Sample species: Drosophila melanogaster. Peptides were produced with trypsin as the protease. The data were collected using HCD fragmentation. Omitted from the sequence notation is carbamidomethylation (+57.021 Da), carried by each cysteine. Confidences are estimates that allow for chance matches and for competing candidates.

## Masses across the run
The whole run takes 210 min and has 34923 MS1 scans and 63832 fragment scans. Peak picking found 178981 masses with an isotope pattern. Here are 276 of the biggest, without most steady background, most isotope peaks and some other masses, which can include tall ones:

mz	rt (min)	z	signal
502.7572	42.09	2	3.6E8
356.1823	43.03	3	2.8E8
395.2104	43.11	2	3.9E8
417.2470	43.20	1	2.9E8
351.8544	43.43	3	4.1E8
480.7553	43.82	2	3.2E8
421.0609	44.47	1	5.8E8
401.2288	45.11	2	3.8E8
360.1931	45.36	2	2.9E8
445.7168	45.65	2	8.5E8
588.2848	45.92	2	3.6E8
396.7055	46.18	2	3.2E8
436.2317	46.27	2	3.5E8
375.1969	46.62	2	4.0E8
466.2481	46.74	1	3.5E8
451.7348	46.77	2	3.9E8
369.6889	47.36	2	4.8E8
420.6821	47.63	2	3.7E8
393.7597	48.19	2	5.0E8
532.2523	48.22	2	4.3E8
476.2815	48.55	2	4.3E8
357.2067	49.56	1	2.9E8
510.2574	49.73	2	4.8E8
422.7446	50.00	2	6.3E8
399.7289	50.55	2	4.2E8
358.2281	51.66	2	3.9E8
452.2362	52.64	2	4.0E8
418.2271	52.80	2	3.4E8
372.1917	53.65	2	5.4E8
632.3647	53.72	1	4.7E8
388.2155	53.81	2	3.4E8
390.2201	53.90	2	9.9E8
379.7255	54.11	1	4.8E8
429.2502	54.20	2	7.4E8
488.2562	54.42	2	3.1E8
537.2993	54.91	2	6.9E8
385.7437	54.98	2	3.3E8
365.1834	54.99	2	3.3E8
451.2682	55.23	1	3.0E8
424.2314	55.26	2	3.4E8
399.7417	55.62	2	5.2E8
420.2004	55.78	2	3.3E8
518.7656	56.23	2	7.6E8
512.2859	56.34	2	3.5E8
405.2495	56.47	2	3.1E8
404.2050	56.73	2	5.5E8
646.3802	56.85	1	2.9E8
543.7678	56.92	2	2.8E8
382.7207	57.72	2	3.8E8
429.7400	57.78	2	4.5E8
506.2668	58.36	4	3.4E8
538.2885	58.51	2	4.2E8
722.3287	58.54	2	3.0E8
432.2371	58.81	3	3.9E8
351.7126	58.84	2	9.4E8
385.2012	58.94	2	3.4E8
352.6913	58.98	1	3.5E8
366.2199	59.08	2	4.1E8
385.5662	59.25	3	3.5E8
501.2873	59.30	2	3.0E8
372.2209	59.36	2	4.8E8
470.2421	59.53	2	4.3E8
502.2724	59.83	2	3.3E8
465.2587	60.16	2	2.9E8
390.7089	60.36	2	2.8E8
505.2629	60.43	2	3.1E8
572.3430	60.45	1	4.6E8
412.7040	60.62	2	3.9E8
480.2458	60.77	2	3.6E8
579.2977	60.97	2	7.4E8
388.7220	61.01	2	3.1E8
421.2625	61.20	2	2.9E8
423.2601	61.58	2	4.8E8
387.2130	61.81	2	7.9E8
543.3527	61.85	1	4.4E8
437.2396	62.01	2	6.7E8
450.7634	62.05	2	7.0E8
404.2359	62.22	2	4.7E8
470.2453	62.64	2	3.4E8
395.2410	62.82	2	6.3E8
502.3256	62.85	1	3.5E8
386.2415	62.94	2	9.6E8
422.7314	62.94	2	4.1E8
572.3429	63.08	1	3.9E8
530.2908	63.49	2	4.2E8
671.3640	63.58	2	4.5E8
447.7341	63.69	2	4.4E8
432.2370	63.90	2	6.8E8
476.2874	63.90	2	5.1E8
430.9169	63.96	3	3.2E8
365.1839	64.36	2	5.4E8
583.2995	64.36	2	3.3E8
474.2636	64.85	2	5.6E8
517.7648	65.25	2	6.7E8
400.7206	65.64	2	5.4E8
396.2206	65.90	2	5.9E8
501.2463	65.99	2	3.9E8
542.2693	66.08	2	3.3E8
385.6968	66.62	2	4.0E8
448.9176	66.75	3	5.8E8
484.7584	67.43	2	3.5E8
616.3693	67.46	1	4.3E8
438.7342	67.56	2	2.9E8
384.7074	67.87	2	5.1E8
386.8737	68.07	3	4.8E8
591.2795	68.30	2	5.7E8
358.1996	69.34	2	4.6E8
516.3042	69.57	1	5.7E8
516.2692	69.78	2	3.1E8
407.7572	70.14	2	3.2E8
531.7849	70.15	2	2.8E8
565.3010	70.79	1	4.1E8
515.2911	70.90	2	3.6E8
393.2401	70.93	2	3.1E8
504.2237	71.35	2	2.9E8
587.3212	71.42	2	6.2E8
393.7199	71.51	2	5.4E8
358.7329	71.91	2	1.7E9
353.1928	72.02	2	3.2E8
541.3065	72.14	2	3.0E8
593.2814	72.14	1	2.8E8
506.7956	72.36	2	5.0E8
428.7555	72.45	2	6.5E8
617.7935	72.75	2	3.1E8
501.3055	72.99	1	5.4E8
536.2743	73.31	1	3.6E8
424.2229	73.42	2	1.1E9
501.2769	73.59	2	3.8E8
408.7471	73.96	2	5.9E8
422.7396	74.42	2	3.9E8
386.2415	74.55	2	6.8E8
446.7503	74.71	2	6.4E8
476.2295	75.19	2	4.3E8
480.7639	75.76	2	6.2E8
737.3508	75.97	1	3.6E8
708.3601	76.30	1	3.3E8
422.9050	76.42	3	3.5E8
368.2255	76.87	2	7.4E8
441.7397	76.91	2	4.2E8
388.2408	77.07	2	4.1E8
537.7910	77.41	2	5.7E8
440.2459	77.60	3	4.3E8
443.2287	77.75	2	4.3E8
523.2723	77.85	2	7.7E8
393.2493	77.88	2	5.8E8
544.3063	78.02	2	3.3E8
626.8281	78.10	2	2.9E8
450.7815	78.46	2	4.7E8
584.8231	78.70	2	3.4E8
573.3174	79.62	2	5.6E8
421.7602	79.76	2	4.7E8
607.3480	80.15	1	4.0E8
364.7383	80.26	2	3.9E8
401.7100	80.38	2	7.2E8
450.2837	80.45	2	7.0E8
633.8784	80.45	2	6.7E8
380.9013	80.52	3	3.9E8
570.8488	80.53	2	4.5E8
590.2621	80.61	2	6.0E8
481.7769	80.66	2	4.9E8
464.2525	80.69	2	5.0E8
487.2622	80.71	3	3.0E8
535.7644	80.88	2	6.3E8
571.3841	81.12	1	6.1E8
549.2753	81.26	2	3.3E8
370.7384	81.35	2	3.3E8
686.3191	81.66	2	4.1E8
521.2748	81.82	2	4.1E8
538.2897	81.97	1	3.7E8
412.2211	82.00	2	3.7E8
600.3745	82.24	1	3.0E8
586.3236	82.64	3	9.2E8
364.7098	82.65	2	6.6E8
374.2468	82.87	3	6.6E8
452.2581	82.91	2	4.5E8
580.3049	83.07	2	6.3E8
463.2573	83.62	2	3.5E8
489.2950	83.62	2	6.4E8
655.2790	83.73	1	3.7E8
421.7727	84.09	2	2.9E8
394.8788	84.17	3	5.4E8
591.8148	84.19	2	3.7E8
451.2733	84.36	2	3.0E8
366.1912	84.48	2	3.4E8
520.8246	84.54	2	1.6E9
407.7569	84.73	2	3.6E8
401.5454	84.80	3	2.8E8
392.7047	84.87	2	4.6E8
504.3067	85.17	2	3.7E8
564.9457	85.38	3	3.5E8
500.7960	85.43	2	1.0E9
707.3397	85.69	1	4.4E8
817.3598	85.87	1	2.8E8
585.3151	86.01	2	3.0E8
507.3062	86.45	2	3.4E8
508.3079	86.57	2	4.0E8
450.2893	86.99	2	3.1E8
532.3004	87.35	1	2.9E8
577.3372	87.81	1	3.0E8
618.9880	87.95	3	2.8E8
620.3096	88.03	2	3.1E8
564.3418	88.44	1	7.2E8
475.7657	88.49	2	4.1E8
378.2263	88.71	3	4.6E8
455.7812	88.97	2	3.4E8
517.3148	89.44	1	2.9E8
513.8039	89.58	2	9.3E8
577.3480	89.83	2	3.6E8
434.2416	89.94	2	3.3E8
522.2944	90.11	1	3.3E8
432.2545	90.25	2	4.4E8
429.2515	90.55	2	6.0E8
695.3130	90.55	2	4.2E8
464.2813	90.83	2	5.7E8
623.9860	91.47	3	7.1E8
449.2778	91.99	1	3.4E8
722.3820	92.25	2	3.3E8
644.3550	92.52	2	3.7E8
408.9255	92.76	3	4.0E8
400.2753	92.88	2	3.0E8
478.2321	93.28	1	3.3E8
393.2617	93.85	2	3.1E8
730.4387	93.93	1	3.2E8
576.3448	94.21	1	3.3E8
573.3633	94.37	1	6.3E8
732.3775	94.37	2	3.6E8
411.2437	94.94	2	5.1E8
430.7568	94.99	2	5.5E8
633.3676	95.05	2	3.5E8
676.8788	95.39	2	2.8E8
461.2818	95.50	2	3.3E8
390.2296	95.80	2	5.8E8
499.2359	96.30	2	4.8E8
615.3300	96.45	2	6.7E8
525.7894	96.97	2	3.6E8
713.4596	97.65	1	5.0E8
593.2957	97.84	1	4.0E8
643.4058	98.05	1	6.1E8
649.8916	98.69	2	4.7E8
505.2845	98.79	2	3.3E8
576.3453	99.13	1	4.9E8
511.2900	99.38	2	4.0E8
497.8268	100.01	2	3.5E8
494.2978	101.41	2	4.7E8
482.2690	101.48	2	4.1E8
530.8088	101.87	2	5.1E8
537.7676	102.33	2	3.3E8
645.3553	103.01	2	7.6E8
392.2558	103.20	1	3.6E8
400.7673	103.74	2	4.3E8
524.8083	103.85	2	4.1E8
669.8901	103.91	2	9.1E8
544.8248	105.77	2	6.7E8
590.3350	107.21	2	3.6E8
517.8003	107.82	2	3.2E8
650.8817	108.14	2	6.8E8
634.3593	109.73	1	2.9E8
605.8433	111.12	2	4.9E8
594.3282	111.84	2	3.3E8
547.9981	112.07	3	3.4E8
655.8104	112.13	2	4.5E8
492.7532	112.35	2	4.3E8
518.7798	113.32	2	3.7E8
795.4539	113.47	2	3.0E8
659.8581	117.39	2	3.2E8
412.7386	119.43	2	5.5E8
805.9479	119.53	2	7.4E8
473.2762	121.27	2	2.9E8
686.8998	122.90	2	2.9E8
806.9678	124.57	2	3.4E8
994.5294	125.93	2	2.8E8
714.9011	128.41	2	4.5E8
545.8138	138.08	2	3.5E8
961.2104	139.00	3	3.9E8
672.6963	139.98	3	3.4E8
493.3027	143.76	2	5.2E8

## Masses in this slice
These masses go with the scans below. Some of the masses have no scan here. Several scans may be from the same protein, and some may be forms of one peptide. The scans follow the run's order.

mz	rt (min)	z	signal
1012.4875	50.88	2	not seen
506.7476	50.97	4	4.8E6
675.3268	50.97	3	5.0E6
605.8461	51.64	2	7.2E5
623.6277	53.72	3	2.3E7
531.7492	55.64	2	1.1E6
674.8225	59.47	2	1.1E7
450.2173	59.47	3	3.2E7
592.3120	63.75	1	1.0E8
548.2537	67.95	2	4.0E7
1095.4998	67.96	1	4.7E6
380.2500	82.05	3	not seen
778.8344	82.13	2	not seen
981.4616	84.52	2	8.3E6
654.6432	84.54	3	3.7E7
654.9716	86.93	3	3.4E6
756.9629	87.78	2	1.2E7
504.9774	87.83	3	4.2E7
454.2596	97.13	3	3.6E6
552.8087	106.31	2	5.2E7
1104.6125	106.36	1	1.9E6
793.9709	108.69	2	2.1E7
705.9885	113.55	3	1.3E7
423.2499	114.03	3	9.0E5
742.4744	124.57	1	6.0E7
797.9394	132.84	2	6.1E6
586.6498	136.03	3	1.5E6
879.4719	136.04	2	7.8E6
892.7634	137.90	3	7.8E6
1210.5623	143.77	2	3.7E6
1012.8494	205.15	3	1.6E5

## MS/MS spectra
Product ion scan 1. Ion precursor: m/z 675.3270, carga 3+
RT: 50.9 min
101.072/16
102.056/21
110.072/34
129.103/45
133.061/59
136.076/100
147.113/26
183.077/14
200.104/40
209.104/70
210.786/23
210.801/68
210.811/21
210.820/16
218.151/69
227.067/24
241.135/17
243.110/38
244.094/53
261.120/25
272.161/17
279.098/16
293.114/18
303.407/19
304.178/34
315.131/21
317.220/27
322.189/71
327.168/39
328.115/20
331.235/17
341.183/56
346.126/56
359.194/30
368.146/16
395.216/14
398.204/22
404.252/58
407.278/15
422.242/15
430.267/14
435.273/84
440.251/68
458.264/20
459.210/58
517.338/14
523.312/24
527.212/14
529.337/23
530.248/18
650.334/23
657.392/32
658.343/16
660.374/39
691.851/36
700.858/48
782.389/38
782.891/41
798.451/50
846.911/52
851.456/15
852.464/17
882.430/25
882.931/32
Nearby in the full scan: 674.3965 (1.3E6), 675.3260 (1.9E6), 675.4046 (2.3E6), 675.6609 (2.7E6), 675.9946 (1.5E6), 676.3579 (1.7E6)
Peptide: RTHKHPAQDDLTYEAQN
P(correct): 0.99
Source protein: Troponin C-akin-1 protein (Tina-1, Q9W0Y1)
Ion assignments: 133.06 -> y1; 261.12 -> y2; 395.22 -> b3; 523.31 -> b4; 660.37 -> b5; 650.33 -> b11^2; 700.86 -> b12^2; 782.39 -> b13^2; 846.91 -> b14^2; 882.43 -> b15^2; 243.11 -> y2-18; 244.09 -> y2-17; 315.13 -> y3-17; 691.85 -> b12-18^2; 527.21 -> int. PAQDD; 101.07 -> immonium Q; 102.06 -> immonium E; 110.07 -> immonium H; 136.08 -> immonium Y; 782.89 -> b13^2 iso1; 882.93 -> b15^2 iso1

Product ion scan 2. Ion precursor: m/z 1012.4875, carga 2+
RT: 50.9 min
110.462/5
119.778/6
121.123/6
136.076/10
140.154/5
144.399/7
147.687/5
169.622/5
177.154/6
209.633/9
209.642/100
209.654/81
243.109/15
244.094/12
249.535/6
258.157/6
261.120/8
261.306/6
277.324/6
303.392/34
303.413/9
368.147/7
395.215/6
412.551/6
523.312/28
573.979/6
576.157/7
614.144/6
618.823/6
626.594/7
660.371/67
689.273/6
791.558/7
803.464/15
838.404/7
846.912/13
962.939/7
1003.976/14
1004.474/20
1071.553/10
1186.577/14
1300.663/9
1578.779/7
The same neutral mass as scan 1, in a different charge state and at about the same time. The peaks in common include that scan's b3, b4, b5, b14^2 and y2.
Peptide: RTHKHPAQDDLTYEAQN
P(correct): 0.99
Source protein: Troponin C-akin-1 protein (Tina-1, Q9W0Y1)
Ion assignments: 261.12 -> y2; 838.40 -> y7; 258.16 -> b2; 395.22 -> b3; 523.31 -> b4; 660.37 -> b5; 1071.55 -> b9; 1186.58 -> b10; 846.91 -> b14^2; 243.11 -> y2-18; 244.09 -> y2-17; 1003.98 -> p-17^2; 136.08 -> immonium Y; 1004.47 -> p-17^2 iso1

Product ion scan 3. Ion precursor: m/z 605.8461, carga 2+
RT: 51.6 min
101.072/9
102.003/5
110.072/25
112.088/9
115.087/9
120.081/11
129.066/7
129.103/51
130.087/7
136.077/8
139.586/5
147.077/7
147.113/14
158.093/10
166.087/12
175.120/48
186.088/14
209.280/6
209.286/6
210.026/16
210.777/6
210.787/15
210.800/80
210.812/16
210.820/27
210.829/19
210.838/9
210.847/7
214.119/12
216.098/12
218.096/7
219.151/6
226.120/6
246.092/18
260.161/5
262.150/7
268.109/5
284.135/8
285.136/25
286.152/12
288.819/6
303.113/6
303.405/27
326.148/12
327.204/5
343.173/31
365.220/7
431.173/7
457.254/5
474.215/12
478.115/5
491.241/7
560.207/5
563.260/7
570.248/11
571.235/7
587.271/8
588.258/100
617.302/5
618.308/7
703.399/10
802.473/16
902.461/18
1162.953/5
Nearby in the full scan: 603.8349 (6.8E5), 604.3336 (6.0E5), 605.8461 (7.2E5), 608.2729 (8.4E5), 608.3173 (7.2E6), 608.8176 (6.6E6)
Peptide: none found

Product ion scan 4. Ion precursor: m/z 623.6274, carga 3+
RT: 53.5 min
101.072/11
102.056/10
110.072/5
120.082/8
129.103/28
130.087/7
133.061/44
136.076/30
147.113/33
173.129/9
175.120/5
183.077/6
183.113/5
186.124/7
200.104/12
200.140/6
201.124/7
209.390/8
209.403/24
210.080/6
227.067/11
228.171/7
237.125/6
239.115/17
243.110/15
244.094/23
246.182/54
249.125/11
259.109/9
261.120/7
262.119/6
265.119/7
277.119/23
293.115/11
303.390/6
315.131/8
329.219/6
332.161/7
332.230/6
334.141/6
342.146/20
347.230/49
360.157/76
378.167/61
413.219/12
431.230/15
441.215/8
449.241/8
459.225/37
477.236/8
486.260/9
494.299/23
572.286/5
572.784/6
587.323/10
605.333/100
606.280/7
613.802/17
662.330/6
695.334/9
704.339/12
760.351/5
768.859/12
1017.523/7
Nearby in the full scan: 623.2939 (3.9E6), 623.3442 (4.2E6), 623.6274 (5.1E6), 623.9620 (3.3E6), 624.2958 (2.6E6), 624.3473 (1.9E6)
Peptide: THKHPAQDDLTYEAQN with an M+1 precursor
P(correct): 0.90
Source protein: Troponin C-akin-1 protein (Tina-1, Q9W0Y1)
Ion assignments: 133.06 -> y1; 261.12 -> y2; 332.16 -> y3; 239.12 -> b2; 572.29 -> b10^2; 704.34 -> b12^2; 768.86 -> b13^2; 243.11 -> y2-18; 244.09 -> y2-17; 315.13 -> y3-17; 486.26 -> b4-18; 613.80 -> b11-18^2; 695.33 -> b12-18^2; 760.35 -> b13-17^2; 101.07 -> immonium Q; 102.06 -> immonium E; 110.07 -> immonium H; 136.08 -> immonium Y; 572.78 -> b10^2 iso1

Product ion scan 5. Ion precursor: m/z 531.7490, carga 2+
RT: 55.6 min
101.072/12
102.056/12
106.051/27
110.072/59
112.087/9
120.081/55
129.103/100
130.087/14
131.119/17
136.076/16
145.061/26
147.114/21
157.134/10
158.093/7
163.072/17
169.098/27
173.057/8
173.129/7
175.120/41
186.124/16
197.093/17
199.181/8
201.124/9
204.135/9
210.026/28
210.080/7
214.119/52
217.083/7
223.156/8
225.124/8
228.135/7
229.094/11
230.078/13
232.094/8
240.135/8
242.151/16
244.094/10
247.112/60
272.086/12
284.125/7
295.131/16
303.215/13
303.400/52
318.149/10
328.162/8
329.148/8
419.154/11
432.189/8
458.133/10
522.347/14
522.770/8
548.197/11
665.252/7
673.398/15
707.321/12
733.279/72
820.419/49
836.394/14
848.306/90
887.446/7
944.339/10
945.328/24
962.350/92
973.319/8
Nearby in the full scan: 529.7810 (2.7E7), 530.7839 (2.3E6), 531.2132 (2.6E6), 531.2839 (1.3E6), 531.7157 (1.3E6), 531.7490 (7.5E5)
Peptide: unidentified

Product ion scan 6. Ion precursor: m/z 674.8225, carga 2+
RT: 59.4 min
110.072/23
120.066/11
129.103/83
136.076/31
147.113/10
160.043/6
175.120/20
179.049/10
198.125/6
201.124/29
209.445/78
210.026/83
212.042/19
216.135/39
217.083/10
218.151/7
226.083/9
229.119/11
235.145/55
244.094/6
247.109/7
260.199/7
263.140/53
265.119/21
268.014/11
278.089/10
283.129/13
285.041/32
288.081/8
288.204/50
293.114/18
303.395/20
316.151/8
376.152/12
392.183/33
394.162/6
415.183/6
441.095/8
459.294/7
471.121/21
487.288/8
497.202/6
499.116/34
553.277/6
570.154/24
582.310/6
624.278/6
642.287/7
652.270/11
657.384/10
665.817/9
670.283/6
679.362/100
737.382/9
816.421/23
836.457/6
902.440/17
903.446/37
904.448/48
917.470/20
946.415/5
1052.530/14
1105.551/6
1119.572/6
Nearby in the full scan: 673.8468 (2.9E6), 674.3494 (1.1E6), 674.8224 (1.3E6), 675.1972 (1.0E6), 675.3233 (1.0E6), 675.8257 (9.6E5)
Peptide: ENSTTHPYIMR
P(correct): 0.99
Source protein: Troponin C-akin-1 protein (Tina-1, Q9W0Y1)
Ion assignments: 175.12 -> y1; 582.31 -> y4; 679.36 -> y5; 816.42 -> y6; 917.47 -> y7; 1105.55 -> y9; 553.28 -> y9^2; 244.09 -> b2; 670.28 -> b6; 226.08 -> b2-18; 652.27 -> b6-18; 642.29 -> a6; 665.82 -> p-18^2; 110.07 -> immonium H; 136.08 -> immonium Y

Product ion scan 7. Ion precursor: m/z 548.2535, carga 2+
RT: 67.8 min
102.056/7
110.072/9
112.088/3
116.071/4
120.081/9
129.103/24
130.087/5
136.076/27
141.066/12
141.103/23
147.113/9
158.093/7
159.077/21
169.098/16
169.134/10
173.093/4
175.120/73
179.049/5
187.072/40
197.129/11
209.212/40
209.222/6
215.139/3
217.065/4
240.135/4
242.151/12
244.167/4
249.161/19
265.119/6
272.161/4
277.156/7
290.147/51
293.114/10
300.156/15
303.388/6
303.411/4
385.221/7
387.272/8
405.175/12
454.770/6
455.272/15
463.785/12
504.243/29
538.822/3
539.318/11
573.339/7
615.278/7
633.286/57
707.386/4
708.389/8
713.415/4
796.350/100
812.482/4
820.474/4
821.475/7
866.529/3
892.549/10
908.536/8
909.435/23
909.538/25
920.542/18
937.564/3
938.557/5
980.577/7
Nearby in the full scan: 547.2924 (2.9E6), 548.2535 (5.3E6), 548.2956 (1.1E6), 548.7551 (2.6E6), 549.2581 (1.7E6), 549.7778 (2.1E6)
Peptide: GEIYEVDDR
P(correct): 0.99
Source protein: Troponin C-akin-1 protein (Tina-1, Q9W0Y1)
Ion assignments: 175.12 -> y1; 290.15 -> y2; 405.18 -> y3; 504.24 -> y4; 633.29 -> y5; 796.35 -> y6; 909.44 -> y7; 187.07 -> b2; 300.16 -> b3; 158.09 -> y1-17; 615.28 -> y5-18; 159.08 -> a2; 272.16 -> a3; 249.16 -> int. IY-28; 265.12 -> int. YE-28; 277.16 -> int. IY; 293.11 -> int. YE; 102.06 -> immonium E; 112.09 -> immonium R-17; 136.08 -> immonium Y

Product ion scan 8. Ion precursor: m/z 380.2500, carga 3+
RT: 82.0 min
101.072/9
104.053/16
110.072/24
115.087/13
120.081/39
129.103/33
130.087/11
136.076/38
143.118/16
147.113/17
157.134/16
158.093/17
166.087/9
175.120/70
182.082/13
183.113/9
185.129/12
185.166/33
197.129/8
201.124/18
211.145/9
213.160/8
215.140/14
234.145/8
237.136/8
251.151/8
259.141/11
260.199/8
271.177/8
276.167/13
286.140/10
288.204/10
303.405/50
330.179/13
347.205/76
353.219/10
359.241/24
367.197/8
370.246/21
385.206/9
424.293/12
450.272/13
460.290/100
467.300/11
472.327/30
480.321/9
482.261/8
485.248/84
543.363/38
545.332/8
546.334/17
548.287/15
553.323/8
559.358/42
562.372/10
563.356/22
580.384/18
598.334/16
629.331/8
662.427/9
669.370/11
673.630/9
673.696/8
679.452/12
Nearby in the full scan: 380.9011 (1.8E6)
Peptide: QKLPLVIATR
P(correct): 0.99
Source protein: Troponin C-akin-1 protein (Tina-1, Q9W0Y1)
Ion assignments: 175.12 -> y1; 276.17 -> y2; 347.21 -> y3; 460.29 -> y4; 559.36 -> y5; 370.25 -> b3; 467.30 -> b4; 580.38 -> b5; 679.45 -> b6; 158.09 -> y1-17; 259.14 -> y2-17; 330.18 -> y3-17; 271.18 -> y5-18^2; 353.22 -> b3-17; 450.27 -> b4-17; 562.37 -> b5-18; 563.36 -> b5-17; 662.43 -> b6-17; 101.07 -> a1

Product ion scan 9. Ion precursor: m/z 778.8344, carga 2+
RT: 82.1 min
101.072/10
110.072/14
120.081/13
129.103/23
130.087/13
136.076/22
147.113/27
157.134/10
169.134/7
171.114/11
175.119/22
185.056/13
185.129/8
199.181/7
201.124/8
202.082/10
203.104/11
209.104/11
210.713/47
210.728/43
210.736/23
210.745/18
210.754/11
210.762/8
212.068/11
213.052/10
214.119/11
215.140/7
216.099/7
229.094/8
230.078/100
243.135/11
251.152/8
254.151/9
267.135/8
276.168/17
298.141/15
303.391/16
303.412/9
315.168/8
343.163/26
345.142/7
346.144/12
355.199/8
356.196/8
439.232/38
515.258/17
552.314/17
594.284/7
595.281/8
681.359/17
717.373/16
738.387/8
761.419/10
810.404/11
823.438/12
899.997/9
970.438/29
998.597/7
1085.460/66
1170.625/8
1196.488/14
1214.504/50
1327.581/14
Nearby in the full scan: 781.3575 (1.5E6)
Peptide: DNLEDCEEIYTR
P(correct): 0.99
Source protein: Troponin C-akin-1 protein (Tina-1, Q9W0Y1)
Ion assignments: 175.12 -> y1; 276.17 -> y2; 439.23 -> y3; 552.31 -> y4; 681.36 -> y5; 810.40 -> y6; 970.44 -> y7; 1085.46 -> y8; 1214.50 -> y9; 1327.58 -> y10; 230.08 -> b2; 343.16 -> b3; 1196.49 -> y9-18; 212.07 -> b2-18; 213.05 -> b2-17; 202.08 -> a2; 315.17 -> a3; 215.14 -> int. LE-28; 243.14 -> int. LE; 136.08 -> immonium Y

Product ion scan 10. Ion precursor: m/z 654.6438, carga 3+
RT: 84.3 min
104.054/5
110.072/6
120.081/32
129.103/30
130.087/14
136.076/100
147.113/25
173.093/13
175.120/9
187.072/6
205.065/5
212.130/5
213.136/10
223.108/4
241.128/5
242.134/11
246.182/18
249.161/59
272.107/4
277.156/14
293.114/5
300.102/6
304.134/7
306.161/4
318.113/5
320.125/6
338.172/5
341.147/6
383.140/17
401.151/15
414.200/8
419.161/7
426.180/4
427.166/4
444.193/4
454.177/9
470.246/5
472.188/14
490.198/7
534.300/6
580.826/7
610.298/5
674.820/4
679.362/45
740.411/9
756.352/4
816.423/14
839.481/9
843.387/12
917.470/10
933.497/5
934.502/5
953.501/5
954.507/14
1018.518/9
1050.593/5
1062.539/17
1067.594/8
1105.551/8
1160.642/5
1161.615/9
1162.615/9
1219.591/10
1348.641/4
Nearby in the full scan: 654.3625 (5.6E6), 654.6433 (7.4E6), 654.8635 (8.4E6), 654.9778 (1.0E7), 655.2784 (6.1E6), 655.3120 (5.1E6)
Against scan 6, the neutral mass is about 613.28 Da heavier. Shared peaks include that scan's y1, y5, y6, y7 and y9.
Peptide: YLSSYENSTTHPYIMR
P(correct): 0.99
Source protein: Troponin C-akin-1 protein (Tina-1, Q9W0Y1)
Ion assignments: 175.12 -> y1; 306.16 -> y2; 679.36 -> y5; 816.42 -> y6; 917.47 -> y7; 1018.52 -> y8; 1105.55 -> y9; 1219.59 -> y10; 610.30 -> y10^2; 1348.64 -> y11; 674.82 -> y11^2; 756.35 -> y12^2; 843.39 -> y14^2; 277.16 -> b2; 249.16 -> a2; 293.11 -> int. YE; 104.05 -> immonium M; 110.07 -> immonium H; 136.08 -> immonium Y

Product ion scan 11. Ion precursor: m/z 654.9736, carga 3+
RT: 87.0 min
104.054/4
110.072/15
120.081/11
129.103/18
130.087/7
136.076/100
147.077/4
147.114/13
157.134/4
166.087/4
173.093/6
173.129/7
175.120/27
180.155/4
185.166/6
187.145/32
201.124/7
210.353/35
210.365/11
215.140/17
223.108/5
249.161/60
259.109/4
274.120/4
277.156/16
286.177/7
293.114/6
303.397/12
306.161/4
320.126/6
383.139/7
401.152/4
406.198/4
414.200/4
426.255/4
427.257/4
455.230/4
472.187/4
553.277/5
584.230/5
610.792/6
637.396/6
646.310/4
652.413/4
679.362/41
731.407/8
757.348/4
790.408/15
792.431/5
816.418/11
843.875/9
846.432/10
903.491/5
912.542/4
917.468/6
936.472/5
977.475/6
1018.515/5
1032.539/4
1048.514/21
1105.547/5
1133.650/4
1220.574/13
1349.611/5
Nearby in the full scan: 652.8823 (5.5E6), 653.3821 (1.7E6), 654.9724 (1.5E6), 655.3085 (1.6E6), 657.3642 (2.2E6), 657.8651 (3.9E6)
Relative to scan 10, this peptide measures about 0.99 Da heavier. Recurring here: that scan's b2, y1, y2, y5, y6, y7, y8 and y9. Shifted by that mass, divided by the ion's charge: that scan's y10 to 1220.57, y10^2 to 610.79, y11 to 1349.61, y14^2 to 843.88.
Peptide: YLSSYEN(deam)STTHPYIMR
P(correct): 0.99
Source protein: Troponin C-akin-1 protein (Tina-1, Q9W0Y1)
Ion assignments: 175.12 -> y1; 306.16 -> y2; 679.36 -> y5; 816.42 -> y6; 917.47 -> y7; 1018.52 -> y8; 1105.55 -> y9; 553.28 -> y9^2; 1220.57 -> y10; 610.79 -> y10^2; 1349.61 -> y11; 843.88 -> y14^2; 277.16 -> b2; 249.16 -> a2; 173.13 -> int. LS-28; 201.12 -> int. LS; 293.11 -> int. YE; 104.05 -> immonium M; 110.07 -> immonium H; 136.08 -> immonium Y

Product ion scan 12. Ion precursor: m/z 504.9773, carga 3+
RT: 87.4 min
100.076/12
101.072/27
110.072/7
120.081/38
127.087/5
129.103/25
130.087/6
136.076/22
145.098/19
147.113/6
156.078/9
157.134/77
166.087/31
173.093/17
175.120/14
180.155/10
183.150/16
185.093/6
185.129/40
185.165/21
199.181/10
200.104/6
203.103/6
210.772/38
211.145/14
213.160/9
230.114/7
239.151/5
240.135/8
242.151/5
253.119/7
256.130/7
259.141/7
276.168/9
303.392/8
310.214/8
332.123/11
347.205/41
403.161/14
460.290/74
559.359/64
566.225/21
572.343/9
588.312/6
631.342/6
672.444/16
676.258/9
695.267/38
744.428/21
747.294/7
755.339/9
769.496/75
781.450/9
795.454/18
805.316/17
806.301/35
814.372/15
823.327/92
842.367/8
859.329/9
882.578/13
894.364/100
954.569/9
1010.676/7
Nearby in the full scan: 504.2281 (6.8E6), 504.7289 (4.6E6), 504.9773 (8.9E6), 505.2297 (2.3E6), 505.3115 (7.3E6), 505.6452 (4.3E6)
Against scan 8, the neutral mass is about 374.18 Da heavier. Shared peaks include scan 8's y1, y2, y3, y4 and y5. Moved by the same mass: scan 8's b3 to 744.43 (b7 here), b5 to 954.57 (b9 here).
Peptide: ATTTQKLPLVIATR
P(correct): 0.99
Source protein: Troponin C-akin-1 protein (Tina-1, Q9W0Y1)
Ion assignments: 175.12 -> y1; 276.17 -> y2; 347.21 -> y3; 460.29 -> y4; 559.36 -> y5; 672.44 -> y6; 769.50 -> y7; 882.58 -> y8; 1010.68 -> y9; 173.09 -> b2; 631.34 -> b6; 744.43 -> b7; 954.57 -> b9; 259.14 -> y2-17; 256.13 -> b3-18; 145.10 -> a2; 310.21 -> int. PLV; 101.07 -> immonium Q

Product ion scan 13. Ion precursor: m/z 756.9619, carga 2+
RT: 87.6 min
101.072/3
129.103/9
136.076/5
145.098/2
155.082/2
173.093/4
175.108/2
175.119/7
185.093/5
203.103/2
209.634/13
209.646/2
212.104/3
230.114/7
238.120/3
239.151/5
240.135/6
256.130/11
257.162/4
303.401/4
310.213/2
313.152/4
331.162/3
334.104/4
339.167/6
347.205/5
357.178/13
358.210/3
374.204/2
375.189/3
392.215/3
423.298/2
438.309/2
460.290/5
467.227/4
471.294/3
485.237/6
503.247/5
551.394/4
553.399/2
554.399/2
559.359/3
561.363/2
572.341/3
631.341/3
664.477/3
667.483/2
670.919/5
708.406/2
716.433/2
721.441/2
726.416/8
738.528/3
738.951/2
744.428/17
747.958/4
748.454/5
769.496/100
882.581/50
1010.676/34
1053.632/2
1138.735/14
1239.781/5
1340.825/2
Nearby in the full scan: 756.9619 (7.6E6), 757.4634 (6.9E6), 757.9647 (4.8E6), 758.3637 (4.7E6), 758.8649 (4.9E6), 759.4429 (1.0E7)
The same neutral mass as scan 12, at another charge and at about the same time. Shared peaks include that scan's b7, y1, y3, y4, y5, y7, y8 and y9.
Peptide: ATTTQKLPLVIATR
P(correct): 0.99
Source protein: Troponin C-akin-1 protein (Tina-1, Q9W0Y1)
Ion assignments: 175.12 -> y1; 347.21 -> y3; 460.29 -> y4; 559.36 -> y5; 769.50 -> y7; 882.58 -> y8; 1010.68 -> y9; 1138.74 -> y10; 1239.78 -> y11; 1340.83 -> y12; 670.92 -> y12^2; 721.44 -> y13^2; 173.09 -> b2; 375.19 -> b4; 503.25 -> b5; 631.34 -> b6; 744.43 -> b7; 1053.63 -> b10; 561.36 -> y10-17^2; 155.08 -> b2-18; 256.13 -> b3-18; 357.18 -> b4-18; 485.24 -> b5-18; 726.42 -> b7-18; 145.10 -> a2; 716.43 -> a7; 747.96 -> p-18^2; 748.45 -> p-17^2; 175.11 -> int. TT-28; 185.09 -> int. TT-18; 203.10 -> int. TT; 212.10 -> int. TQ-18; 230.11 -> int. TQ; 257.16 -> int. QK; 310.21 -> int. PLV; 313.15 -> int. TTQ-18; 331.16 -> int. TTQ; 358.21 -> int. TQK; 423.30 -> int. LPLV; 471.29 -> int. TQKL; 101.07 -> immonium Q

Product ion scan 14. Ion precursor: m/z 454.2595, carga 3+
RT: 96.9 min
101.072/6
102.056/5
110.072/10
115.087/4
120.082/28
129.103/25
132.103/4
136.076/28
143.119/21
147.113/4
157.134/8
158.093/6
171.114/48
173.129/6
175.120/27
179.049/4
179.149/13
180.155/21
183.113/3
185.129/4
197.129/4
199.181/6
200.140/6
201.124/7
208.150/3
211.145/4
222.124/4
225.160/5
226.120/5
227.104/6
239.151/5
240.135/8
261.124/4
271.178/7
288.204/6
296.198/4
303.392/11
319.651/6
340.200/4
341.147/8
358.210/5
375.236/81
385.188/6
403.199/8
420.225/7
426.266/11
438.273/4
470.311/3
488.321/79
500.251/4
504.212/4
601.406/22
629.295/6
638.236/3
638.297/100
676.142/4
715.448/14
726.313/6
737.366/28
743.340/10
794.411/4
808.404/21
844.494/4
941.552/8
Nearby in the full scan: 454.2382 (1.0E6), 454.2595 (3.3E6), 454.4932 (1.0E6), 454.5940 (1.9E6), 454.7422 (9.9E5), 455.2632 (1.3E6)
Peptide: QKYPENLLSLR
P(correct): 0.99
Source protein: Troponin C-akin-1 protein (Tina-1, Q9W0Y1)
Ion assignments: 175.12 -> y1; 288.20 -> y2; 375.24 -> y3; 488.32 -> y4; 601.41 -> y5; 715.45 -> y6; 844.49 -> y7; 941.55 -> y8; 420.23 -> b3; 158.09 -> y1-17; 271.18 -> y2-17; 358.21 -> y3-17; 470.31 -> y4-18; 239.15 -> b2-18; 240.14 -> b2-17; 403.20 -> b3-17; 500.25 -> b4-17; 629.30 -> b5-17; 743.34 -> b6-17; 101.07 -> a1; 173.13 -> int. LS-28; 183.11 -> int. LS-18; 201.12 -> int. LS; 227.10 -> int. PE; 261.12 -> int. YP; 341.15 -> int. PEN; 504.21 -> int. YPEN; 102.06 -> immonium E; 136.08 -> immonium Y

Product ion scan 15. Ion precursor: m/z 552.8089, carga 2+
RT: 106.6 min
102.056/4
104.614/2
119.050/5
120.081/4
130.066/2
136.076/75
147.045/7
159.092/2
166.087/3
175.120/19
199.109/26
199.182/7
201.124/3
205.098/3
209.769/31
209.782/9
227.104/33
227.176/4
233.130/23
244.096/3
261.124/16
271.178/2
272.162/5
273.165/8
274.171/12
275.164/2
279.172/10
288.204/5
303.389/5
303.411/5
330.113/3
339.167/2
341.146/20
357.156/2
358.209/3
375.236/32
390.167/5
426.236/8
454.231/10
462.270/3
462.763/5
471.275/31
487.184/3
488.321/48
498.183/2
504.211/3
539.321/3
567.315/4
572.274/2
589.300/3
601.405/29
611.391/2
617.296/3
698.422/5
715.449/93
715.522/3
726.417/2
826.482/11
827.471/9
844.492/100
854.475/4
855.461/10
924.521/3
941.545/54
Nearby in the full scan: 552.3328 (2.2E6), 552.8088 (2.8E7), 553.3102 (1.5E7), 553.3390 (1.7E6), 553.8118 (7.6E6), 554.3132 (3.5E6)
Compared with scan 14, this peptide measures about 256.15 Da lighter. The peaks in common include that scan's y1, y2, y3, y4, y5, y6, y7 and y8.
Peptide: YPENLLSLR
P(correct): 0.99
Source protein: Troponin C-akin-1 protein (Tina-1, Q9W0Y1)
Ion assignments: 175.12 -> y1; 288.20 -> y2; 375.24 -> y3; 488.32 -> y4; 601.41 -> y5; 715.45 -> y6; 844.49 -> y7; 941.55 -> y8; 471.28 -> y8^2; 261.12 -> b2; 390.17 -> b3; 504.21 -> b4; 617.30 -> b5; 271.18 -> y2-17; 358.21 -> y3-17; 698.42 -> y6-17; 826.48 -> y7-18; 827.47 -> y7-17; 924.52 -> y8-17; 462.27 -> y8-18^2; 462.76 -> y8-17^2; 487.18 -> b4-17; 233.13 -> a2; 589.30 -> a5; 199.11 -> int. PE-28; 199.18 -> int. LL-28; 201.12 -> int. LS; 227.10 -> int. PE; 227.18 -> int. LL; 244.10 -> int. EN; 341.15 -> int. PEN; 454.23 -> int. PENL; 567.32 -> int. PENLL; 102.06 -> immonium E; 136.08 -> immonium Y

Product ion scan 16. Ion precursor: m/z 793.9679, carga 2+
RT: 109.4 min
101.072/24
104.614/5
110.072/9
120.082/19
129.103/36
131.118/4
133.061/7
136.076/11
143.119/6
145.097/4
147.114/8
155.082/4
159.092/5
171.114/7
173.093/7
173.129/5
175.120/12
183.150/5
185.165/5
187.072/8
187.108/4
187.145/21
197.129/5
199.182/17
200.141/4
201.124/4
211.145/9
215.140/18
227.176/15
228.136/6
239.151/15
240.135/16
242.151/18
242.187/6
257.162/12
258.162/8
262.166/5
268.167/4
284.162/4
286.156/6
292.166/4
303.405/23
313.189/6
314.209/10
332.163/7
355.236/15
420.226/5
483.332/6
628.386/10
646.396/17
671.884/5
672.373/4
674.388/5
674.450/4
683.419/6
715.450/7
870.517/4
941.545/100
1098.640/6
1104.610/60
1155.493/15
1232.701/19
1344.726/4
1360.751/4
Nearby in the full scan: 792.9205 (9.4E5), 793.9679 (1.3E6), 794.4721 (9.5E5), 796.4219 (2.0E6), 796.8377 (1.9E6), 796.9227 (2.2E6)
Relative to scan 14, this peptide measures about 226.16 Da heavier. Recurring here: that scan's y1, y6 and y8. Shifted by that mass: scan 14's b3 to 646.40 (b5 here).
Peptide: LLQKYPENLLSLR
P(correct): 0.99
Source protein: Troponin C-akin-1 protein (Tina-1, Q9W0Y1)
Ion assignments: 175.12 -> y1; 715.45 -> y6; 941.55 -> y8; 1104.61 -> y9; 1232.70 -> y10; 227.18 -> b2; 355.24 -> b3; 483.33 -> b4; 646.40 -> b5; 671.88 -> y11-18^2; 672.37 -> y11-17^2; 628.39 -> b5-18; 199.18 -> a2; 173.13 -> int. LS-28; 200.14 -> int. NL-28; 201.12 -> int. LS; 228.14 -> int. NL; 242.15 -> int. LQ; 257.16 -> int. QK; 292.17 -> int. KY; 314.21 -> int. LLS; 420.23 -> int. QKY; 101.07 -> immonium Q; 136.08 -> immonium Y

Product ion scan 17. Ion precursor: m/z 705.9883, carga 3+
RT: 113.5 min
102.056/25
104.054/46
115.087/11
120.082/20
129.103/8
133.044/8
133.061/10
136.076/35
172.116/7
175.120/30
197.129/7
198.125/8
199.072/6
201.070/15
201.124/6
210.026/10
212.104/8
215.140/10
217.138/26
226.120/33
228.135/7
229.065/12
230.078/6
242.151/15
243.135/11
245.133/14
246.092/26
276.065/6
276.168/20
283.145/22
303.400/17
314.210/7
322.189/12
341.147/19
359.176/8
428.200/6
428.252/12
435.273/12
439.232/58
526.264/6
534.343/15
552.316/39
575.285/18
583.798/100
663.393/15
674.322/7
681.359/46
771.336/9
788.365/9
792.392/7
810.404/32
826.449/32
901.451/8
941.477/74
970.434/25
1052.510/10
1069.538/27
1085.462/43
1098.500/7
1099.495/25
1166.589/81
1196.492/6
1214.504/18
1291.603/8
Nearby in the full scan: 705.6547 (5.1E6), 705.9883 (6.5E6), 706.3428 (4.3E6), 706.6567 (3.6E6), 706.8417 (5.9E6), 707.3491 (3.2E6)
Peptide: MLNSLDNLEDCEEIYTR with an M+1 precursor
P(correct): 0.99
Source protein: Troponin C-akin-1 protein (Tina-1, Q9W0Y1)
Ion assignments: 175.12 -> y1; 276.17 -> y2; 439.23 -> y3; 552.32 -> y4; 681.36 -> y5; 810.40 -> y6; 970.43 -> y7; 1085.46 -> y8; 1214.50 -> y9; 245.13 -> b2; 359.18 -> b3; 674.32 -> b6; 788.37 -> b7; 901.45 -> b8; 792.39 -> y6-18; 1196.49 -> y9-18; 428.20 -> b4-18; 771.34 -> b7-17; 217.14 -> a2; 428.25 -> int. LNSL; 102.06 -> immonium E; 104.05 -> immonium M; 133.04 -> immonium C(cam); 136.08 -> immonium Y

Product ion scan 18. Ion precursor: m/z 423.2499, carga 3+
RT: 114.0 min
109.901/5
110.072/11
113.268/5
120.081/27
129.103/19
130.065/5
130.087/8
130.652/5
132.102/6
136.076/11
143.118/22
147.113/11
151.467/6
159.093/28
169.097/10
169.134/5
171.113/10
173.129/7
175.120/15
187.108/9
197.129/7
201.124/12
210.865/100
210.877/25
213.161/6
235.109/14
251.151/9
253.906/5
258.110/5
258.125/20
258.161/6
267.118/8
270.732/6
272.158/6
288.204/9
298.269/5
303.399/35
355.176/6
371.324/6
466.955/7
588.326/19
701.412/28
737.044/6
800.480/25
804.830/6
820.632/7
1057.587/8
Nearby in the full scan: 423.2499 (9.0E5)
Peptide: unknown

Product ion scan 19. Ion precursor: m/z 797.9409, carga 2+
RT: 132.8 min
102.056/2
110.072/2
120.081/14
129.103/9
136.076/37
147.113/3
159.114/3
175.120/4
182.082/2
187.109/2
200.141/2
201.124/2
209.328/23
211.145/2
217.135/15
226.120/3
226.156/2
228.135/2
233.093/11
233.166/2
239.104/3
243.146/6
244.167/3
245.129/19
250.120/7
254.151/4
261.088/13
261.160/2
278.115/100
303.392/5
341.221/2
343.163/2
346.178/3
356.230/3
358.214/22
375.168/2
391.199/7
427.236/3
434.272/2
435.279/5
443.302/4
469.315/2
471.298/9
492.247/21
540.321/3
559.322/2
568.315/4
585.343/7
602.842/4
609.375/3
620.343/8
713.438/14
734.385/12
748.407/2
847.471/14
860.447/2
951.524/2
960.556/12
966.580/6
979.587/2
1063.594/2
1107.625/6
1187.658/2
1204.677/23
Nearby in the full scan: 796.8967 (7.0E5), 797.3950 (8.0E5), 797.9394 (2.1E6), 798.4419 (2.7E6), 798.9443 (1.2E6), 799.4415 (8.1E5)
Peptide: YNIPFLLNKPGVGY
P(correct): 0.99
Source protein: Troponin C-akin-1 protein (Tina-1, Q9W0Y1)
Ion assignments: 182.08 -> y1; 239.10 -> y2; 492.25 -> y5; 620.34 -> y6; 734.39 -> y7; 847.47 -> y8; 960.56 -> y9; 1107.63 -> y10; 1204.68 -> y11; 602.84 -> y11^2; 278.12 -> b2; 391.20 -> b3; 748.41 -> b6; 1187.66 -> y11-17; 261.09 -> b2-17; 250.12 -> a2; 200.14 -> int. NI-28; 211.15 -> int. IP; 217.14 -> int. PF-28; 226.16 -> int. KP; 228.14 -> int. NI; 233.17 -> int. FL-28; 243.15 -> int. NK; 245.13 -> int. PF; 254.15 -> int. PGV; 261.16 -> int. FL; 341.22 -> int. LLN; 356.23 -> int. LNK; 358.21 -> int. IPF; 469.32 -> int. LLNK; 471.30 -> int. IPFL; 585.34 -> int. PFLLN; 713.44 -> int. PFLLNK; 120.08 -> immonium F; 136.08 -> immonium Y

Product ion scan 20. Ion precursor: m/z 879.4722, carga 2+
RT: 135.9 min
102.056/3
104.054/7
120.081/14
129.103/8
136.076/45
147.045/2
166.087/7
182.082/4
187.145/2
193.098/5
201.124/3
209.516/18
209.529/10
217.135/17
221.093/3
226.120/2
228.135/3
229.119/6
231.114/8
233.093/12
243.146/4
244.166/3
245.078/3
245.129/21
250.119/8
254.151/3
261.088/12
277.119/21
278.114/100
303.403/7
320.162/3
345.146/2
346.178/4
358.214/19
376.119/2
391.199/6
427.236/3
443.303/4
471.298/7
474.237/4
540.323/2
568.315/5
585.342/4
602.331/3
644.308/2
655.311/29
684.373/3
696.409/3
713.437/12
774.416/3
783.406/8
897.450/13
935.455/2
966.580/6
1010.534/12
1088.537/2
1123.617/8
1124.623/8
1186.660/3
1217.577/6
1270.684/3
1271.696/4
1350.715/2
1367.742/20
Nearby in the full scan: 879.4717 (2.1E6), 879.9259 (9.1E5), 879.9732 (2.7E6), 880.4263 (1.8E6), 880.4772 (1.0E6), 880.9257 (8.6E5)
Relative to scan 19, this peptide measures about 163.06 Da heavier. The peaks in common include scan 19's b2, b3 and y1. Moved by the same mass: that scan's y5 to 655.31 (y6 here), y6 to 783.41 (y7 here), y7 to 897.45 (y8 here), y8 to 1010.53 (y9 here), y9 to 1123.62 (y10 here).
Peptide: YNIPFLLNKPGVGYY
P(correct): 0.99
Source protein: Troponin C-akin-1 protein (Tina-1, Q9W0Y1)
Ion assignments: 182.08 -> y1; 345.15 -> y2; 655.31 -> y6; 783.41 -> y7; 897.45 -> y8; 1010.53 -> y9; 1123.62 -> y10; 1270.68 -> y11; 1367.74 -> y12; 684.37 -> y12^2; 278.11 -> b2; 391.20 -> b3; 1350.72 -> y12-17; 261.09 -> b2-17; 250.12 -> a2; 193.10 -> int. GY-28; 217.14 -> int. PF-28; 221.09 -> int. GY; 228.14 -> int. NI; 243.15 -> int. NK; 245.13 -> int. PF; 254.15 -> int. PGV; 320.16 -> int. VGY; 358.21 -> int. IPF; 471.30 -> int. IPFL; 474.24 -> int. PGVGY; 585.34 -> int. PFLLN; 713.44 -> int. PFLLNK; 120.08 -> immonium F; 136.08 -> immonium Y; 1124.62 -> y10 iso1; 1271.70 -> y11 iso1

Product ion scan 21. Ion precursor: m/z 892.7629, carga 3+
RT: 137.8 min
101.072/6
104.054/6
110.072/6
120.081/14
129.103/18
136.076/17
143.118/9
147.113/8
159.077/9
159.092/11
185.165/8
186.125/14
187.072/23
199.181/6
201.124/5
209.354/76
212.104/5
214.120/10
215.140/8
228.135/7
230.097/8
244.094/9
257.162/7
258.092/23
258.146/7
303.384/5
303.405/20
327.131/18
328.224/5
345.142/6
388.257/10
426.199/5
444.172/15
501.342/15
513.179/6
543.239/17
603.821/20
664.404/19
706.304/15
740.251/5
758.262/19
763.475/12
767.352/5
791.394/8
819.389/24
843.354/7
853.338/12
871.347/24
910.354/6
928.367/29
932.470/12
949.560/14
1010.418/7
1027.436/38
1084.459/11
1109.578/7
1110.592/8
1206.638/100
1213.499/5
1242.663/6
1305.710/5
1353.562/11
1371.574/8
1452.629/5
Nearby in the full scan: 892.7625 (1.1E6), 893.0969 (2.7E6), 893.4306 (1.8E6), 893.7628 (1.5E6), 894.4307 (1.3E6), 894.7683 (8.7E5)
Peptide: EMHDMNIGVGEGTVPCWVYLLQK
P(correct): 0.99
Source protein: Troponin C-akin-1 protein (Tina-1, Q9W0Y1)
Ion assignments: 147.11 -> y1; 388.26 -> y3; 501.34 -> y4; 664.40 -> y5; 763.48 -> y6; 949.56 -> y7; 1109.58 -> y8; 1206.64 -> y9; 603.82 -> y9^2; 1305.71 -> y10; 513.18 -> b4; 758.26 -> b6; 871.35 -> b7; 928.37 -> b8; 1027.44 -> b9; 1084.46 -> b10; 1213.50 -> b11; 1371.57 -> b13; 129.10 -> y1-18; 257.16 -> y2-18; 258.15 -> y2-17; 740.25 -> b6-18; 853.34 -> b7-18; 910.35 -> b8-18; 1010.42 -> b9-17; 1353.56 -> b13-18; 1452.63 -> b14-18; 843.35 -> a7; 159.08 -> int. GT; 187.07 -> int. GE; 201.12 -> int. TV; 214.12 -> int. GVG; 228.14 -> int. NI; 230.10 -> int. PC-28; 244.09 -> int. GEG; 258.09 -> int. PC; 345.14 -> int. GEGT; 444.17 -> int. PCW; 543.24 -> int. VPCW; 706.30 -> int. PCWVY; 819.39 -> int. PCWVYL; 101.07 -> immonium Q; 104.05 -> immonium M; 110.07 -> immonium H; 136.08 -> immonium Y; 159.09 -> immonium W

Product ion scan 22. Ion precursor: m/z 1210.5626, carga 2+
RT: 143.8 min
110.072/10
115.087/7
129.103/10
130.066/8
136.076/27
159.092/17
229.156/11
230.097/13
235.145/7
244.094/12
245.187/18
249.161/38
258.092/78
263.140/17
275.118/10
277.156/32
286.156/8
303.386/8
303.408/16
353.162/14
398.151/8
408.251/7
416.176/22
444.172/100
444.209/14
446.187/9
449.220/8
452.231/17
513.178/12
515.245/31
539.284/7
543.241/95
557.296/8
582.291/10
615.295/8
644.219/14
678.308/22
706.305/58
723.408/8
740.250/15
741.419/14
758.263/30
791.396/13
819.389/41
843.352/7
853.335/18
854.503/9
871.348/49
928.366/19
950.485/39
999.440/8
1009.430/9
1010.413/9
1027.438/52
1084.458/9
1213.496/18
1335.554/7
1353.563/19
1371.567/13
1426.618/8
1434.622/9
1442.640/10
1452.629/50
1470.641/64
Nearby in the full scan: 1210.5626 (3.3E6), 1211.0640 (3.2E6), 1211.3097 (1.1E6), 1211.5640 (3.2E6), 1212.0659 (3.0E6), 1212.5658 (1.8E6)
Against scan 21, the neutral mass is about 256.16 Da lighter. The peaks in common include scan 21's b4, b6, b7, b8, b9, b10, b11 and b13. Moved by the same mass: scan 21's y4 to 245.19 (y2 here), y5 to 408.25 (y3 here), y9 to 950.49 (y7 here).
Peptide: EMHDMNIGVGEGTVPCWVYLL
P(correct): 0.99
Source protein: Troponin C-akin-1 protein (Tina-1, Q9W0Y1)
Ion assignments: 245.19 -> y2; 408.25 -> y3; 950.49 -> y7; 398.15 -> b3; 513.18 -> b4; 644.22 -> b5; 758.26 -> b6; 871.35 -> b7; 928.37 -> b8; 1027.44 -> b9; 1084.46 -> b10; 1213.50 -> b11; 1371.57 -> b13; 1470.64 -> b14; 740.25 -> b6-18; 853.34 -> b7-18; 1009.43 -> b9-18; 1010.41 -> b9-17; 1353.56 -> b13-18; 1452.63 -> b14-18; 843.35 -> a7; 999.44 -> a9; 1442.64 -> a14; 244.09 -> int. GEG; 444.17 -> int. PCW; 446.19 -> int. CWV; 449.22 -> int. WVY; 543.24 -> int. VPCW; 706.31 -> int. PCWVY; 819.39 -> int. PCWVYL; 110.07 -> immonium H; 136.08 -> immonium Y; 159.09 -> immonium W

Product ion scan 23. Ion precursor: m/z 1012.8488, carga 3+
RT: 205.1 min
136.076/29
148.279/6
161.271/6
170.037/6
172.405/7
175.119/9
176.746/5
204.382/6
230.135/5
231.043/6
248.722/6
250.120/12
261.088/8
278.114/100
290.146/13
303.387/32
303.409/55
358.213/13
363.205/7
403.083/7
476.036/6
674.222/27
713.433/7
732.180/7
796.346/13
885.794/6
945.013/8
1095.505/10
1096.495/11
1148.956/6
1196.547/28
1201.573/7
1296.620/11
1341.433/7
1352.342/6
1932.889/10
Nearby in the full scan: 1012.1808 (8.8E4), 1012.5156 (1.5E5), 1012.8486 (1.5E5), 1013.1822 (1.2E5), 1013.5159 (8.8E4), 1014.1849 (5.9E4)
Peptide: YNIPFLLNKPGVGYYVTGEIYEVDDR with an M+2 precursor
P(correct): 0.50
Alternative assignments: YNIPFLLN(deam)KPGVGYYVTGEIYEVDDR with an M+1 precursor (0.10); other (0.40)
Deamidation and a 13C precursor both add about 1 Da.
Source protein: Troponin C-akin-1 protein (Tina-1, Q9W0Y1), if the peptide is right
Ion assignments for the leading candidate: 175.12 -> y1; 290.15 -> y2; 796.35 -> y6; 1095.51 -> y9; 1196.55 -> y10; 278.11 -> b2; 261.09 -> b2-17; 250.12 -> a2; 363.21 -> a3; 358.21 -> int. IPF; 713.43 -> int. PFLLNK; 136.08 -> immonium Y

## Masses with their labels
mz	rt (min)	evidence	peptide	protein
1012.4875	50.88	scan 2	RTHKHPAQDDLTYEAQN	Tina-1
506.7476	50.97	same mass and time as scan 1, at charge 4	RTHKHPAQDDLTYEAQN	Tina-1
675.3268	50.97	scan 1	RTHKHPAQDDLTYEAQN	Tina-1
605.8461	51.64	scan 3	unlabelled	-
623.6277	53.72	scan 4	THKHPAQDDLTYEAQN with an M+1 precursor	Tina-1
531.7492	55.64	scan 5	unlabelled	-
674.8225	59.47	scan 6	ENSTTHPYIMR	Tina-1
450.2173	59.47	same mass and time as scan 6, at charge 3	ENSTTHPYIMR	Tina-1
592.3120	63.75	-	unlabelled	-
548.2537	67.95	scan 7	GEIYEVDDR	Tina-1
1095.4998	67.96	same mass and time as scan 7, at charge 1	GEIYEVDDR	Tina-1
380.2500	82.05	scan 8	QKLPLVIATR	Tina-1
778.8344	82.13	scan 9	DNLEDCEEIYTR	Tina-1
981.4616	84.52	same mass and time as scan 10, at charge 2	YLSSYENSTTHPYIMR	Tina-1
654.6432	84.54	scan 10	YLSSYENSTTHPYIMR	Tina-1
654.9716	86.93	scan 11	YLSSYEN(deam)STTHPYIMR	Tina-1
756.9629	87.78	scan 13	ATTTQKLPLVIATR	Tina-1
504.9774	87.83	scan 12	ATTTQKLPLVIATR	Tina-1
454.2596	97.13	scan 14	QKYPENLLSLR	Tina-1
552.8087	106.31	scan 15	YPENLLSLR	Tina-1
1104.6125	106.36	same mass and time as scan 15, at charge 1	YPENLLSLR	Tina-1
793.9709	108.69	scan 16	LLQKYPENLLSLR	Tina-1
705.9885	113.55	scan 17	MLNSLDNLEDCEEIYTR with an M+1 precursor	Tina-1
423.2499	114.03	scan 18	unlabelled	-
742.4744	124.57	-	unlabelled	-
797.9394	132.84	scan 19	YNIPFLLNKPGVGY	Tina-1
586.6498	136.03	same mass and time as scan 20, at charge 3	YNIPFLLNKPGVGYY	Tina-1
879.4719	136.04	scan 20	YNIPFLLNKPGVGYY	Tina-1
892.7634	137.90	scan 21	EMHDMNIGVGEGTVPCWVYLLQK	Tina-1
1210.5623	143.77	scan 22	EMHDMNIGVGEGTVPCWVYLL	Tina-1
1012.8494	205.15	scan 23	YNIPFLLNKPGVGYYVTGEIYEVDDR with an M+2 precursor (only a guess)	Tina-1, if the peptide is right

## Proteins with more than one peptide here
- Scans 1, 2, 4, 6, 7, 8, 9, 10, 11, 12, 13, 14, 15, 16, 17, 19, 20, 21 and 22: 16 peptides of Troponin C-akin-1 protein (Tina-1, Q9W0Y1). These scans cover residues 44-72, 75-148 and 151-167 of its 167 residues. Scan 23 may belong here too.